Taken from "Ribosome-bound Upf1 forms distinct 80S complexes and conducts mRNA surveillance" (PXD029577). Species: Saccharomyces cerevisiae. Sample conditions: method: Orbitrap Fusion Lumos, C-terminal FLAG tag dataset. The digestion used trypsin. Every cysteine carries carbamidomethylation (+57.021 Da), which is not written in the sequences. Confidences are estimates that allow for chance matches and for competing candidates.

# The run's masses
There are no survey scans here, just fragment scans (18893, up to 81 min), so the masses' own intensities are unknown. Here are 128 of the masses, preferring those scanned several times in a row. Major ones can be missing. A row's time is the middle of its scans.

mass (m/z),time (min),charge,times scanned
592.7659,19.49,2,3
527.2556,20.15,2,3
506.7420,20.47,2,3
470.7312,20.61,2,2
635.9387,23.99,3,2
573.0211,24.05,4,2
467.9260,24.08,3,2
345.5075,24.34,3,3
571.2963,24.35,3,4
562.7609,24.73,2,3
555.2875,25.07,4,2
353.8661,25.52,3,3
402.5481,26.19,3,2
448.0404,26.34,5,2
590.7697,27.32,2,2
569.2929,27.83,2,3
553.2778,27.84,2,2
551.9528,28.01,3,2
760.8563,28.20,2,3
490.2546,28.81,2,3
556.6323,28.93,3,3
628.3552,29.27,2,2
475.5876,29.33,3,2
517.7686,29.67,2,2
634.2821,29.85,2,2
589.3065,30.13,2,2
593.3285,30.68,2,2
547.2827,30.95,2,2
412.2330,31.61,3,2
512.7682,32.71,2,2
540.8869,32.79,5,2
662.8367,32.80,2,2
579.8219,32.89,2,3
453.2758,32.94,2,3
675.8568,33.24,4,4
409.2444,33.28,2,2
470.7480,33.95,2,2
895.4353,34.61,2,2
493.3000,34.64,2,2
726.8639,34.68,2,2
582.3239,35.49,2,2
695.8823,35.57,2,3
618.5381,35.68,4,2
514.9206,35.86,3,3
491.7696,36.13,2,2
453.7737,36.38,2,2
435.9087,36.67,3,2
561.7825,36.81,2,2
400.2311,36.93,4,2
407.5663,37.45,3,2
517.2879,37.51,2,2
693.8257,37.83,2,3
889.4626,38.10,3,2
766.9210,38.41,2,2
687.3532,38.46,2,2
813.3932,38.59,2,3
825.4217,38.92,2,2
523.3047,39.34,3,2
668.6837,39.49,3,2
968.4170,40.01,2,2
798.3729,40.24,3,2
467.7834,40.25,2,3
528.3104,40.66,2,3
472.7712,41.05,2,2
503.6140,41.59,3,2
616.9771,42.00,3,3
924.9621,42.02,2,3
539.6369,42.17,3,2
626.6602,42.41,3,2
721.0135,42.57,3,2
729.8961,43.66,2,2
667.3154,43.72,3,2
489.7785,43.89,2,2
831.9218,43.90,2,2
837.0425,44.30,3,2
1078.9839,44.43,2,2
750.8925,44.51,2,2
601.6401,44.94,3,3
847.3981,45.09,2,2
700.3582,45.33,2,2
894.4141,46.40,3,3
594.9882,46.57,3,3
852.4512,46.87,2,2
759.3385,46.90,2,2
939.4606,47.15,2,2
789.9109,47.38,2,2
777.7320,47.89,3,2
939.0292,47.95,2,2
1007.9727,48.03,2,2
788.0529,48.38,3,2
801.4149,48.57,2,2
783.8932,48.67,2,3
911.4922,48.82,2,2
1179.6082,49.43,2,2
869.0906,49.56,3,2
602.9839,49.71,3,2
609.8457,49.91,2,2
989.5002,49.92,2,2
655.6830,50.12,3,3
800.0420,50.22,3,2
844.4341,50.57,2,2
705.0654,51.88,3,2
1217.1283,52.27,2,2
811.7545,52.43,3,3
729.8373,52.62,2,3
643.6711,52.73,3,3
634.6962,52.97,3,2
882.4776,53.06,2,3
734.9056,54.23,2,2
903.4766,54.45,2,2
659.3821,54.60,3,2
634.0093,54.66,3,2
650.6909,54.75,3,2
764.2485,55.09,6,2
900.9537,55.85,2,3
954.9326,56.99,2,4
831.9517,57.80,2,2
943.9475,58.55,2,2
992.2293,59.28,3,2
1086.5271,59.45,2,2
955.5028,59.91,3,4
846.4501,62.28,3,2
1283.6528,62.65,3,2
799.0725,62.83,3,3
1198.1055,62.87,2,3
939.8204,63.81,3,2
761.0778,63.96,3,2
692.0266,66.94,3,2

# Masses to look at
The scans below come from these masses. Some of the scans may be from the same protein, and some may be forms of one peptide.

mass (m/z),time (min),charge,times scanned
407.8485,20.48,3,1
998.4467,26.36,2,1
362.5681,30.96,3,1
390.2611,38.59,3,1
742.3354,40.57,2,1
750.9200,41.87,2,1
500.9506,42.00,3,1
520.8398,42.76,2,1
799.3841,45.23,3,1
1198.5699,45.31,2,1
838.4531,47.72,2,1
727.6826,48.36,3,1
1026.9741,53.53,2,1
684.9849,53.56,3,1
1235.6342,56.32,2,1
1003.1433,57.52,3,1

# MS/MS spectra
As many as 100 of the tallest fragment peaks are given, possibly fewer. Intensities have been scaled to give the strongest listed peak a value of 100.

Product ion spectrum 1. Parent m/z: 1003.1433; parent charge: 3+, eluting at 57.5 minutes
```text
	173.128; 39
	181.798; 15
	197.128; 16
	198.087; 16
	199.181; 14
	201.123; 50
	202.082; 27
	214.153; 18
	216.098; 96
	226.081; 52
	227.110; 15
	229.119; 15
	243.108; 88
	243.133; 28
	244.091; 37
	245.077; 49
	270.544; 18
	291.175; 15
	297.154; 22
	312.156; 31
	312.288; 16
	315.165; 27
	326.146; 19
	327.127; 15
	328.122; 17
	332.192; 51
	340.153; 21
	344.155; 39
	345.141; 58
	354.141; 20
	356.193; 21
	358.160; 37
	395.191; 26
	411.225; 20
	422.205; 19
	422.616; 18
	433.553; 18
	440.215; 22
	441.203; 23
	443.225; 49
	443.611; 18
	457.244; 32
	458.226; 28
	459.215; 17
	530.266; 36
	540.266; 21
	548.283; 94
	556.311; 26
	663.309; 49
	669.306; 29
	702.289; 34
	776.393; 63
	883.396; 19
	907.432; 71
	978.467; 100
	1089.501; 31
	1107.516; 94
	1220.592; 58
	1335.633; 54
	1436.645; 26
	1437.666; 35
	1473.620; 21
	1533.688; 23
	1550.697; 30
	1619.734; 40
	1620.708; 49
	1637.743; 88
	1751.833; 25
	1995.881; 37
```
Peptide call: VTNQLTNEIDEISNTDIEAMLDHTYK - near certain, 99%
Source protein: Pentafunctional AROM polypeptide (ARO1, P08566)
Identified fragments:
411.23 y3
548.28 y4
663.31 y5
776.39 y6
907.43 y7
978.47 y8
1107.52 y9
1220.59 y10
1335.63 y11
1436.65 y12
1550.70 y13
1637.74 y14
201.12 b2
315.17 b3
443.23 b4
556.31 b5
530.27 y4-H2O
1089.50 y9-H2O
1533.69 y13-NH3
1619.73 y14-H2O
1620.71 y14-NH3
297.15 b3-H2O
173.13 a2
198.09 internal TN-H2O
202.08 internal SN
216.10 internal TN
226.08 internal NE-H2O
229.12 internal ID
243.11 internal NQ
243.13 internal EI
244.09 internal NE
245.08 internal DE
326.15 internal TNQ-H2O
327.13 internal TNE-H2O
344.16 internal TNQ
345.14 internal TNE
354.14 internal DHT
356.19 internal NQL
358.16 internal EID
458.23 internal LTNE

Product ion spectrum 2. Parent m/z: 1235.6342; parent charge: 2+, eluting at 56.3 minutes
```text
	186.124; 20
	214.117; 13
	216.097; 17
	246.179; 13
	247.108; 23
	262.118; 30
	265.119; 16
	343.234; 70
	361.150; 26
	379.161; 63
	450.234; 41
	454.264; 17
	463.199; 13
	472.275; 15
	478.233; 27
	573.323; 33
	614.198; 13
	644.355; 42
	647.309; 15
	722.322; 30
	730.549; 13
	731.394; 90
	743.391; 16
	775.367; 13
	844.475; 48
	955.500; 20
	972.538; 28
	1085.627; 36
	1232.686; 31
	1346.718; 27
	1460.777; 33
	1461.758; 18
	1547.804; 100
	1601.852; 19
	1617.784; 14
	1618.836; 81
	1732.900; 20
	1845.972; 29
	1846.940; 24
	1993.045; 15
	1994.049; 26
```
Peptide call: YTNVFNLASNNFLQLSATEPVK - near certain, 99%
Source protein: Serine palmitoyltransferase 1 (LCB1, P25045)
Identified fragments:
246.18 y2
343.23 y3
472.28 y4
573.32 y5
644.36 y6
731.39 y7
844.48 y8
972.54 y9
1085.63 y10
1232.69 y11
1346.72 y12
1460.78 y13
1547.80 y14
1618.84 y15
1845.97 y17
1993.05 y18
265.12 b2
379.16 b3
478.23 b4
454.26 y4-H2O
955.50 y9-NH3
247.11 b2-H2O
361.15 b3-H2O
722.32 b6-NH3
450.23 a4
186.12 internal NV-CO
214.12 internal NV
216.10 internal TN
262.12 internal FN
1994.05 y18 isotope

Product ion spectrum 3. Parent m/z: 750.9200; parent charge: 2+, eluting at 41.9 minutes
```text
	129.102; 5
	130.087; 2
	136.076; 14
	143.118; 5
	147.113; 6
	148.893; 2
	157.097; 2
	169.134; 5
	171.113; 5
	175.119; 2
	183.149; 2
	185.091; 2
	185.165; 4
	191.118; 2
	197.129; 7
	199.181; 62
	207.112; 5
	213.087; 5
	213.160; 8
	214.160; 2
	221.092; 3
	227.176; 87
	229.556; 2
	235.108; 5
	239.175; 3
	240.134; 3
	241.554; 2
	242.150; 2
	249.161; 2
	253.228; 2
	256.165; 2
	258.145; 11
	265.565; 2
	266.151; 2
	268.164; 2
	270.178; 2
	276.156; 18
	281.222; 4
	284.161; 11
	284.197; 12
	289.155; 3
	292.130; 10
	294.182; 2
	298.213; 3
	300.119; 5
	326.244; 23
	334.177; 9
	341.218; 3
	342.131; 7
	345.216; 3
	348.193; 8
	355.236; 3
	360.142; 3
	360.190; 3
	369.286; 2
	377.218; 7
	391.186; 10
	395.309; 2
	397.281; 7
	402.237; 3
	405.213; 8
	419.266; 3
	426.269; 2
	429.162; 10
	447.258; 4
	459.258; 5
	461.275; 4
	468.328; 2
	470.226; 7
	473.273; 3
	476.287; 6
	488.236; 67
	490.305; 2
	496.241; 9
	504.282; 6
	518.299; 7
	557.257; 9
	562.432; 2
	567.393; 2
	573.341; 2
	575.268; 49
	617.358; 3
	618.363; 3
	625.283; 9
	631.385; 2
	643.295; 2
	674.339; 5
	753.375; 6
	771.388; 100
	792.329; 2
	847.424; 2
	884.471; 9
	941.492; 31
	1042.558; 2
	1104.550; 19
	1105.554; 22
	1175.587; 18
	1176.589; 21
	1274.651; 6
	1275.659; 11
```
Peptide call: ILVAYGLPVSPDEK - near certain, 99%
Source protein: Pentafunctional AROM polypeptide (ARO1, P08566)
Identified fragments:
147.11 y1
276.16 y2
391.19 y3
488.24 y4
575.27 y5
674.34 y6
771.39 y7
884.47 y8
941.49 y9
1104.55 y10
1175.59 y11
1274.65 y12
227.18 b2
326.24 b3
397.28 b4
617.36 b6
129.10 y1-H2O
130.09 y1-NH3
258.15 y2-H2O
470.23 y4-H2O
557.26 y5-H2O
753.38 y7-H2O
199.18 a2
369.29 a4
143.12 internal VA-CO
157.10 internal SP-CO
169.13 internal PV-CO
171.11 internal VA
185.09 internal SP
185.17 internal LV-CO
197.13 internal PV
207.11 internal AY-CO
213.09 internal PD
213.16 internal LV
221.09 internal YG
235.11 internal AY
266.15 internal PVS-H2O
268.16 internal GLP
284.16 internal PVS
284.20 internal LVA
292.13 internal AYG
300.12 internal SPD
334.18 internal VAY
342.13 internal PDE
405.21 internal AYGL
429.16 internal SPDE
447.26 internal LVAY
496.24 internal PVSPD
625.28 internal PVSPDE
136.08 imm Y
1105.55 y10 isotope
1176.59 y11 isotope

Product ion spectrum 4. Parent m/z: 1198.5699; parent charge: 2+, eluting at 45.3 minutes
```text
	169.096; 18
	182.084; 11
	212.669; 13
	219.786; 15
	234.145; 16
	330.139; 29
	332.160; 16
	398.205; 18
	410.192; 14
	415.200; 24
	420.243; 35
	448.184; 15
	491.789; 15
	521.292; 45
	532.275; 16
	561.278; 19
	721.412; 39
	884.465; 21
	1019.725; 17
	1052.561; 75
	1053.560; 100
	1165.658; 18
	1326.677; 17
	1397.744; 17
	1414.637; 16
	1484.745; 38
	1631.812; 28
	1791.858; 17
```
Peptide call: IGSNAYCFSACLPAYTVTSVSK - very likely, 90%
Source protein: Serine palmitoyltransferase 1 (LCB1, P25045)
Identified fragments:
234.15 y2
420.24 y4
521.29 y5
721.41 y7
884.47 y8
1052.56 y10
1165.66 y11
330.14 internal GSNA
332.16 internal PAY
532.28 internal PAYTV

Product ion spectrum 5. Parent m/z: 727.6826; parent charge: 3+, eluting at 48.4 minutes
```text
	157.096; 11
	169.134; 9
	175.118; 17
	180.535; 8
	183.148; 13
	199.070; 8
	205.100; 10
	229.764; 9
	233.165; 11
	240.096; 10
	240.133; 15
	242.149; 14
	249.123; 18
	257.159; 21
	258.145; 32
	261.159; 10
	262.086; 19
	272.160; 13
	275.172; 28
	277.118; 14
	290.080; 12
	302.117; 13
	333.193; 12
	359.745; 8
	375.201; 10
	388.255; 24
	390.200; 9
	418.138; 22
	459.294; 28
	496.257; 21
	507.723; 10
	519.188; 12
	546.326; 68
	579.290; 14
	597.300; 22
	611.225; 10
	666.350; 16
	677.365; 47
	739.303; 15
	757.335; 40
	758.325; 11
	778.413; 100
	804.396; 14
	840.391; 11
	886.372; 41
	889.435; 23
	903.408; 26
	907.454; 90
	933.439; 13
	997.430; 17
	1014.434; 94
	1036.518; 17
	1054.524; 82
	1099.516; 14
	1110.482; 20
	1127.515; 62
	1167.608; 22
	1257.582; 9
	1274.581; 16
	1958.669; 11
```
Peptide call: KFGYTCEQLFETMSALQK - near certain, 99%
Source protein: Serine palmitoyltransferase 1 (LCB1, P25045)
Identified fragments:
275.17 y2
388.26 y3
459.29 y4
546.33 y5
677.37 y6
778.41 y7
907.45 y8
1054.52 y9
1167.61 y10
333.19 b3
496.26 b4
597.30 b5
757.34 b6
886.37 b7
1014.43 b8
507.72 b8^2
1127.52 b9
1274.58 b10
257.16 y2-H2O
258.15 y2-NH3
889.44 y8-H2O
1036.52 y9-H2O
579.29 b5-H2O
1110.48 b9-NH3
233.17 internal LF-CO
242.15 internal QL
249.12 internal FE-CO
261.16 internal LF
262.09 internal TC
272.16 internal SAL
277.12 internal FE
290.08 internal CE
390.20 internal LFE
418.14 internal CEQ
519.19 internal TCEQ

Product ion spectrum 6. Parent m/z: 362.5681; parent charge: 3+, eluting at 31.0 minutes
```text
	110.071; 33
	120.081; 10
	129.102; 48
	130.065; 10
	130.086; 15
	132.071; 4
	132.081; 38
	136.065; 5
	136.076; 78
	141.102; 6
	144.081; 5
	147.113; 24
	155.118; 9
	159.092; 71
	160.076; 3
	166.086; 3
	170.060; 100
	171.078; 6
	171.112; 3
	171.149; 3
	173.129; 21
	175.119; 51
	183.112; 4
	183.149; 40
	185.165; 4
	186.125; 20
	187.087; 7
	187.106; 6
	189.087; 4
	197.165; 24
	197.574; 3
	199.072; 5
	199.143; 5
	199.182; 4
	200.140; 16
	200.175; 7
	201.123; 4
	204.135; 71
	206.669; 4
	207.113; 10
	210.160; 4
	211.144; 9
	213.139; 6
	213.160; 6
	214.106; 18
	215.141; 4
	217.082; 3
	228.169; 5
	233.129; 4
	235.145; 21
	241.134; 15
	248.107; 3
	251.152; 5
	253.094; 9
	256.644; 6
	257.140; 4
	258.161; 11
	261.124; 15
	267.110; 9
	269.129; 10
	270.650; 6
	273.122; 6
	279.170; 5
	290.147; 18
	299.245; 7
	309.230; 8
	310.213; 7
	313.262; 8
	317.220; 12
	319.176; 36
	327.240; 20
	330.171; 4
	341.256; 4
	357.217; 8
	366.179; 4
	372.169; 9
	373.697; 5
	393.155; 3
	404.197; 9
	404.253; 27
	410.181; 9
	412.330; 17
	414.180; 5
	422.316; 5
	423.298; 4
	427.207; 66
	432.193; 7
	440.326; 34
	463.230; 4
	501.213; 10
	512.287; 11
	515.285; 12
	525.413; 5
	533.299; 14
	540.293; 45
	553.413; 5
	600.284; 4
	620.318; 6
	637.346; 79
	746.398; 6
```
Peptide call: KVVILESIGK - near certain, 99%
Source protein: Pentafunctional AROM polypeptide (ARO1, P08566)
Identified fragments:
147.11 y1
204.14 y2
317.22 y3
404.25 y4
533.30 y5
228.17 b2
327.24 b3
440.33 b4
553.41 b5
129.10 y1-H2O
130.09 y1-NH3
186.13 y2-H2O
187.11 y2-NH3
515.29 y5-H2O
210.16 b2-H2O
211.14 b2-NH3
309.23 b3-H2O
310.21 b3-NH3
155.12 b3-H2O^2
422.32 b4-H2O
423.30 b4-NH3
200.18 a2
299.25 a3
412.33 a4
525.41 a5

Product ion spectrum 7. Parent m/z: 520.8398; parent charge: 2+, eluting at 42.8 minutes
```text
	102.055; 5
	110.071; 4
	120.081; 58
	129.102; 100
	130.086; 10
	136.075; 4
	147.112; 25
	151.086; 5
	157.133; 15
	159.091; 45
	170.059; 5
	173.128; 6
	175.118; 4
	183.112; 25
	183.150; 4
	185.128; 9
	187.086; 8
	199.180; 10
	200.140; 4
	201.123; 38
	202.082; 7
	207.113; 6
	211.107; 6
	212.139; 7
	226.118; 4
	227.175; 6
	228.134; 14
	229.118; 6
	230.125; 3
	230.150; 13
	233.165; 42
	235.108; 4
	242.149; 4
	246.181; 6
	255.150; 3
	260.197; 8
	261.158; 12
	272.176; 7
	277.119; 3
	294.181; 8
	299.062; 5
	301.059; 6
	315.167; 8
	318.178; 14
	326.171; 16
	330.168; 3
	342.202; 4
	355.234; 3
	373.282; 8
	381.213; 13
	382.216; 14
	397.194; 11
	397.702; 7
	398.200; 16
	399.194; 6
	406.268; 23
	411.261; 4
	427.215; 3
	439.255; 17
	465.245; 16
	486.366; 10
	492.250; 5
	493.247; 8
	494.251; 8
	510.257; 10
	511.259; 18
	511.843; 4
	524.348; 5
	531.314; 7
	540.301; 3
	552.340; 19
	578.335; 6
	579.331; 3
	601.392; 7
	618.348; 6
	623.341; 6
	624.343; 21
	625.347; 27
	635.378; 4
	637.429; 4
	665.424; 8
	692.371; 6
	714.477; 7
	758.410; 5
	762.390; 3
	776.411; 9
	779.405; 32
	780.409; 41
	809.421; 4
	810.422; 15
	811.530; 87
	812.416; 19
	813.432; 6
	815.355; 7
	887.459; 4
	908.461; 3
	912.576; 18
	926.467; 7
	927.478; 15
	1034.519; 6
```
Peptide call: KTPLDILLK - near certain, 99%
Source protein: Pentafunctional AROM polypeptide (ARO1, P08566)
Identified fragments:
147.11 y1
260.20 y2
373.28 y3
486.37 y4
601.39 y5
714.48 y6
811.53 y7
406.27 y7^2
912.58 y8
230.15 b2
129.10 y1-H2O
130.09 y1-NH3
212.14 b2-H2O
Probably mixed in: LFSNLFGNK (2+), giving b2 261.16, y3 318.18, y4 465.25, y6 692.37, b7 779.41

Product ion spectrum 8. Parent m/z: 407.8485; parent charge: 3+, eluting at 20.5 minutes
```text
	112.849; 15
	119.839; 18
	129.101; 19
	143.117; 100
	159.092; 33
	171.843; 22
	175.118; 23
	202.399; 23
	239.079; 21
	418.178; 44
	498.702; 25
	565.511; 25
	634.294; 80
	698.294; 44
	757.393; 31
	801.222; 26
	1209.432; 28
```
Peptide call: GLSEHFNM(+15.99)DR - very likely, 90%
Source protein: Serine palmitoyltransferase 1 (LCB1, P25045)
Identified fragments:
175.12 y1
698.29 y5
418.18 y6^2
634.29 y5-CH4SO
143.12 a2

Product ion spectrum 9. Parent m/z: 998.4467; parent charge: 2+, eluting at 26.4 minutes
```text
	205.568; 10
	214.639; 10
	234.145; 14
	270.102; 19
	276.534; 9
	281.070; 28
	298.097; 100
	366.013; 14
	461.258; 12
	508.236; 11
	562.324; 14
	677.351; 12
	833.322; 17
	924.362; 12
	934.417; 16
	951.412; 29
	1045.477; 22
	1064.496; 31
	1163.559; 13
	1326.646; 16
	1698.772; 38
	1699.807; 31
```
Peptide call: HCPSSTYVICNDTNLSK - near certain, 99%
Source protein: Pentafunctional AROM polypeptide (ARO1, P08566)
Identified fragments:
234.15 y2
562.32 y5
677.35 y6
951.41 y8
1064.50 y9
1163.56 y10
1326.65 y11
1698.77 y15
298.10 b2
833.32 b7
1045.48 b9
270.10 a2

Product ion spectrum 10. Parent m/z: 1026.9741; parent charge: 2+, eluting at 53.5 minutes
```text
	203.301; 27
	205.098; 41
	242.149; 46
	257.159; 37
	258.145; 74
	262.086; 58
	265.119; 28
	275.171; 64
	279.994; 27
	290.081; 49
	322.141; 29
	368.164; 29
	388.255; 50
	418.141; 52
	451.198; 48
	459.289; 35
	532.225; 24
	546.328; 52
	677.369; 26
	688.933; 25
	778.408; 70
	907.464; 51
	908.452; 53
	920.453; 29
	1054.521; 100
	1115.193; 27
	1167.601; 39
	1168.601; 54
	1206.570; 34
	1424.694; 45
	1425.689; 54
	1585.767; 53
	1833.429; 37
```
Against scan 5, the neutral mass is about 128.09 Da lighter. The peaks in common include scan 5's y3, y4, y5, y6, y7, y8, y9 and y10. Moved by the same mass: scan 5's b3 to 205.10 (b2 here), b4 to 368.16 (b3 here).
Peptide call: FGYTCEQLFETMSALQK - near certain, 99%
Source protein: Serine palmitoyltransferase 1 (LCB1, P25045)
Identified fragments:
275.17 y2
388.26 y3
459.29 y4
546.33 y5
677.37 y6
778.41 y7
907.46 y8
1054.52 y9
1167.60 y10
1424.69 y12
205.10 b2
368.16 b3
257.16 y2-H2O
258.15 y2-NH3
451.20 b4-H2O
242.15 internal QL
262.09 internal TC
265.12 internal YT
290.08 internal CE
322.14 internal GYT
418.14 internal CEQ
1168.60 y10 isotope
1425.69 y12 isotope

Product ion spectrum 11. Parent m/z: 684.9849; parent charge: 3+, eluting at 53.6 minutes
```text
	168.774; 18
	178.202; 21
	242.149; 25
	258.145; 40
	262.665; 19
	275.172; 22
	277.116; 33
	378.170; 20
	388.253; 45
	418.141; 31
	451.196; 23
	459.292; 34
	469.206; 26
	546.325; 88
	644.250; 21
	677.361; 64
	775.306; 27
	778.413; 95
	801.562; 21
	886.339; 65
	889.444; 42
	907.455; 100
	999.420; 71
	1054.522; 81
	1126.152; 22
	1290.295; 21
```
The same neutral mass as scan 10, at another charge and at about the same time. Recurring here: that scan's y2, y3, y4, y5, y6, y7, y8 and y9.
Peptide call: FGYTCEQLFETMSALQK - near certain, 99%
Source protein: Serine palmitoyltransferase 1 (LCB1, P25045)
Identified fragments:
275.17 y2
388.25 y3
459.29 y4
546.33 y5
677.36 y6
778.41 y7
907.46 y8
1054.52 y9
469.21 b4
886.34 b7
999.42 b8
258.15 y2-NH3
889.44 y8-H2O
451.20 b4-H2O
242.15 internal QL
277.12 internal FE
418.14 internal CEQ

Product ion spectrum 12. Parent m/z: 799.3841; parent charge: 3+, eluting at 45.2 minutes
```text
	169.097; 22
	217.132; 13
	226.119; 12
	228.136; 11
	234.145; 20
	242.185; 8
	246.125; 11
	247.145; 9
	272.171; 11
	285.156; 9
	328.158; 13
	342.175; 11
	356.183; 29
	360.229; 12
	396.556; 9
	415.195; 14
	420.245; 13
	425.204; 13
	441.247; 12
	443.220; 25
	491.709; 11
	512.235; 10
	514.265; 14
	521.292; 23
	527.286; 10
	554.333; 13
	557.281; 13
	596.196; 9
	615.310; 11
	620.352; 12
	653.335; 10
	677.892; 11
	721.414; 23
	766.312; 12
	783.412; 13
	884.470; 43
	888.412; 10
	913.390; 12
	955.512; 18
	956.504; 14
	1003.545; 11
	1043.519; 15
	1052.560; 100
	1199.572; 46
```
Same neutral mass as scan 4, in a different charge state and at about the same time. Recurring here: that scan's y2, y4, y5, y7, y8 and y10.
Peptide call: IGSNAYCFSACLPAYTVTSVSK - very likely, 90%
Source protein: Serine palmitoyltransferase 1 (LCB1, P25045)
Identified fragments:
234.15 y2
420.25 y4
521.29 y5
620.35 y6
721.41 y7
884.47 y8
955.51 y9
1052.56 y10
443.22 b5
766.31 b7
913.39 b8
169.10 internal PA

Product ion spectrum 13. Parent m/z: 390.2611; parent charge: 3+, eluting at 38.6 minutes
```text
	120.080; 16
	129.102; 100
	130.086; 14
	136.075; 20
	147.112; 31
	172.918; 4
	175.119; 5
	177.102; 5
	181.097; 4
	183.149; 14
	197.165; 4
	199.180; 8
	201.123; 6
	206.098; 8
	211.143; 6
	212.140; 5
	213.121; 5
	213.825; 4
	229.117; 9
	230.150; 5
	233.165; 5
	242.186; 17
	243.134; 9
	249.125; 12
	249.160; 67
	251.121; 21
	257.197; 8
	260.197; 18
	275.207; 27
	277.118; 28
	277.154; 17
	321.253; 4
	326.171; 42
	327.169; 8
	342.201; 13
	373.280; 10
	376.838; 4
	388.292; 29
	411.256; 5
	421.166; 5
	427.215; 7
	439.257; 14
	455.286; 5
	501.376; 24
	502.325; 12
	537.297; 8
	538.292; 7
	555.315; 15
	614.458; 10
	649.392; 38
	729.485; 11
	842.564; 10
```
Against scan 7, this peptide measures about 128.10 Da heavier. Shared peaks include scan 7's b2 and y1. Moved by the same mass: that scan's y2 to 388.29 (y3 here), y3 to 501.38 (y4 here), y4 to 614.46 (y5 here), y5 to 729.49 (y6 here), y6 to 842.56 (y7 here).
Peptide call: KTPLDILLKK - near certain, 99%
Source protein: Pentafunctional AROM polypeptide (ARO1, P08566)
Identified fragments:
147.11 y1
275.21 y2
388.29 y3
501.38 y4
614.46 y5
729.49 y6
842.56 y7
230.15 b2
555.32 b5
129.10 y1-H2O
130.09 y1-NH3
257.20 y2-H2O
212.14 b2-H2O
213.12 b2-NH3
537.30 b5-H2O
538.29 b5-NH3
326.17 internal PLD
342.20 internal LDI
427.22 internal TPLD
439.26 internal PLDI
455.29 internal LDIL

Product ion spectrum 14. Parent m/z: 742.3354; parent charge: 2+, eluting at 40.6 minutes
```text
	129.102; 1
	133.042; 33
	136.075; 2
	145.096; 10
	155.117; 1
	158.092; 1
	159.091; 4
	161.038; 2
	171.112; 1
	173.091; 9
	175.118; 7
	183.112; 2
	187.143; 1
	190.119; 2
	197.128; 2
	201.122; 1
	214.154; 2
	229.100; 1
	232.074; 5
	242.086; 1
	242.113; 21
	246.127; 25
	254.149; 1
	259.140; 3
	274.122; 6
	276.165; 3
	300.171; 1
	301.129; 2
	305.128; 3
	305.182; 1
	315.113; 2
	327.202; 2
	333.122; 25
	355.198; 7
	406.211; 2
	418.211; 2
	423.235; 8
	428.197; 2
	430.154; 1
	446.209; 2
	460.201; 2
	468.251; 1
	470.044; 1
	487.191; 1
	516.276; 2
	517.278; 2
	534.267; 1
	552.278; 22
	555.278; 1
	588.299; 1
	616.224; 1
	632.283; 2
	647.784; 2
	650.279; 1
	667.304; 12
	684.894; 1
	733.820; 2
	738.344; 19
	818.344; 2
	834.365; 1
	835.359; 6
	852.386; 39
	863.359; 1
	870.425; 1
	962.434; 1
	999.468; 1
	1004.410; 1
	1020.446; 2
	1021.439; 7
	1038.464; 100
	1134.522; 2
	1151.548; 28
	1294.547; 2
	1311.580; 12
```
Peptide call: TACIWNADEFTR - near certain, 99%
Source protein: Pentafunctional AROM polypeptide (ARO1, P08566)
Identified fragments:
175.12 y1
276.17 y2
423.24 y3
552.28 y4
667.30 y5
738.34 y6
852.39 y7
1038.46 y8
1151.55 y9
1311.58 y10
173.09 b2
333.12 b3
446.21 b4
632.28 b5
158.09 y1-NH3
259.14 y2-NH3
406.21 y3-NH3
534.27 y4-H2O
650.28 y5-NH3
834.37 y7-H2O
835.36 y7-NH3
1020.45 y8-H2O
1021.44 y8-NH3
1134.52 y9-NH3
1294.55 y10-NH3
647.78 y10-NH3^2
315.11 b3-H2O
428.20 b4-H2O
145.10 a2
305.13 a3
418.21 a4
733.82 prec-NH3^2
232.07 internal AC
246.13 internal CI-CO
274.12 internal CI
300.17 internal IW
301.13 internal WN
430.15 internal NADE
460.20 internal CIW
487.19 internal WNAD
133.04 imm C(cam)
159.09 imm W

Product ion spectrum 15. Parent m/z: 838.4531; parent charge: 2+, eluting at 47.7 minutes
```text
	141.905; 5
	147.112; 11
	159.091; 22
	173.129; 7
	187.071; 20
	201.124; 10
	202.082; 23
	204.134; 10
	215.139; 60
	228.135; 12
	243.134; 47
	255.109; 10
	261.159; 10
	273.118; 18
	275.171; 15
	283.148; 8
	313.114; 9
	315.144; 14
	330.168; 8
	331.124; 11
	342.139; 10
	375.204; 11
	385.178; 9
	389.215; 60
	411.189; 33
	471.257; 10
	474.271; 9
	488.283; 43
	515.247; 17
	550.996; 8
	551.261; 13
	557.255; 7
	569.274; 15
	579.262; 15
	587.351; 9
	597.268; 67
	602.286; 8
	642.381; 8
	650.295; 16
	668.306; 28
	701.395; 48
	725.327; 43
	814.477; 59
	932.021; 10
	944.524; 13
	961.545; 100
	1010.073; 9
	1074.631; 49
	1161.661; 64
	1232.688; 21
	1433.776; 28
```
Peptide call: LESNASLFLNVVNGAK - near certain, 99%
Source protein: Pentafunctional AROM polypeptide (ARO1, P08566)
Identified fragments:
147.11 y1
275.17 y3
389.22 y4
488.28 y5
587.35 y6
701.40 y7
814.48 y8
961.55 y9
1074.63 y10
1161.66 y11
1232.69 y12
1433.78 y14
243.13 b2
330.17 b3
515.25 b5
602.29 b6
201.12 y2-NH3
471.26 y5-NH3
944.52 y9-NH3
215.14 a2
202.08 internal SN
228.14 internal LN
255.11 internal SNA-H2O
261.16 internal LF
273.12 internal SNA
313.11 internal ESN-H2O
331.12 internal ESN
375.20 internal FLN
474.27 internal FLNV

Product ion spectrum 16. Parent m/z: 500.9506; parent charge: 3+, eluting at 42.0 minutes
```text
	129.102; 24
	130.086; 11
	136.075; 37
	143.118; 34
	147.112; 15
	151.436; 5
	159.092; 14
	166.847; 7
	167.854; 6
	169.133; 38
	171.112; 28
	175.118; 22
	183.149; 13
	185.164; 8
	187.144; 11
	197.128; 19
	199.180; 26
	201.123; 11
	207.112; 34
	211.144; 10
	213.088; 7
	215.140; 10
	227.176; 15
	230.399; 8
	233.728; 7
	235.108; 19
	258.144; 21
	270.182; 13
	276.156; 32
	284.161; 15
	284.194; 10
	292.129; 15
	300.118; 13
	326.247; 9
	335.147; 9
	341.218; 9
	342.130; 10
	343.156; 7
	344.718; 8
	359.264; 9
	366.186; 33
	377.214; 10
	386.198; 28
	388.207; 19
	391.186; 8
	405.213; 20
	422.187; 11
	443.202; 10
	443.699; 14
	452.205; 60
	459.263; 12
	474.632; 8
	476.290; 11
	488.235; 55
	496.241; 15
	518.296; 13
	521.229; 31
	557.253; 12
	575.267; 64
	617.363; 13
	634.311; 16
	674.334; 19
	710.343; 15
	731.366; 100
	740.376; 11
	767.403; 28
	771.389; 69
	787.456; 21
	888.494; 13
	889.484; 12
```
The same neutral mass as scan 3, at another charge and at about the same time. Shared peaks include scan 3's b6, y1, y2, y3, y4, y5, y6 and y7.
Peptide call: ILVAYGLPVSPDEK - near certain, 99%
Source protein: Pentafunctional AROM polypeptide (ARO1, P08566)
Identified fragments:
147.11 y1
276.16 y2
391.19 y3
488.24 y4
575.27 y5
674.33 y6
771.39 y7
386.20 y7^2
227.18 b2
326.25 b3
617.36 b6
129.10 y1-H2O
130.09 y1-NH3
258.14 y2-H2O
557.25 y5-H2O
199.18 a2
284.16 internal PVS
292.13 internal AYG
300.12 internal SPD
342.13 internal PDE
405.21 internal AYGL
496.24 internal PVSPD
136.08 imm Y

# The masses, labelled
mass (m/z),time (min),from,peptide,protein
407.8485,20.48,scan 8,GLSEHFNM(+15.99)DR,LCB1
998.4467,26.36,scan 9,HCPSSTYVICNDTNLSK,ARO1
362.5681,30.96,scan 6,KVVILESIGK,ARO1
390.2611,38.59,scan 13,KTPLDILLKK,ARO1
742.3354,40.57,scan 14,TACIWNADEFTR,ARO1
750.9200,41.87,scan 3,ILVAYGLPVSPDEK,ARO1
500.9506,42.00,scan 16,ILVAYGLPVSPDEK,ARO1
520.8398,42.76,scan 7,KTPLDILLK,ARO1
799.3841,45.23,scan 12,IGSNAYCFSACLPAYTVTSVSK,LCB1
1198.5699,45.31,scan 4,IGSNAYCFSACLPAYTVTSVSK,LCB1
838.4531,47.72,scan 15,LESNASLFLNVVNGAK,ARO1
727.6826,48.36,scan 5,KFGYTCEQLFETMSALQK,LCB1
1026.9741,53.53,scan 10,FGYTCEQLFETMSALQK,LCB1
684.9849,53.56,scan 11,FGYTCEQLFETMSALQK,LCB1
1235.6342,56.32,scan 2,YTNVFNLASNNFLQLSATEPVK,LCB1
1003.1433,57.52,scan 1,VTNQLTNEIDEISNTDIEAMLDHTYK,ARO1

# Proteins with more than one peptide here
- Scans 1, 3, 6, 7, 9, 13, 14, 15 and 16: 8 peptides of Pentafunctional AROM polypeptide (ARO1, P08566). These scans cover residues 32-48, 193-220, 224-249, 327-340, 350-359 and 372-381 of its 1588 residues.
- Scans 2, 4, 5, 8, 10, 11 and 12: 5 peptides of Serine palmitoyltransferase 1 (LCB1, P25045). These scans cover residues 144-165, 334-343, 377-398 and 457-474 of its 558 residues.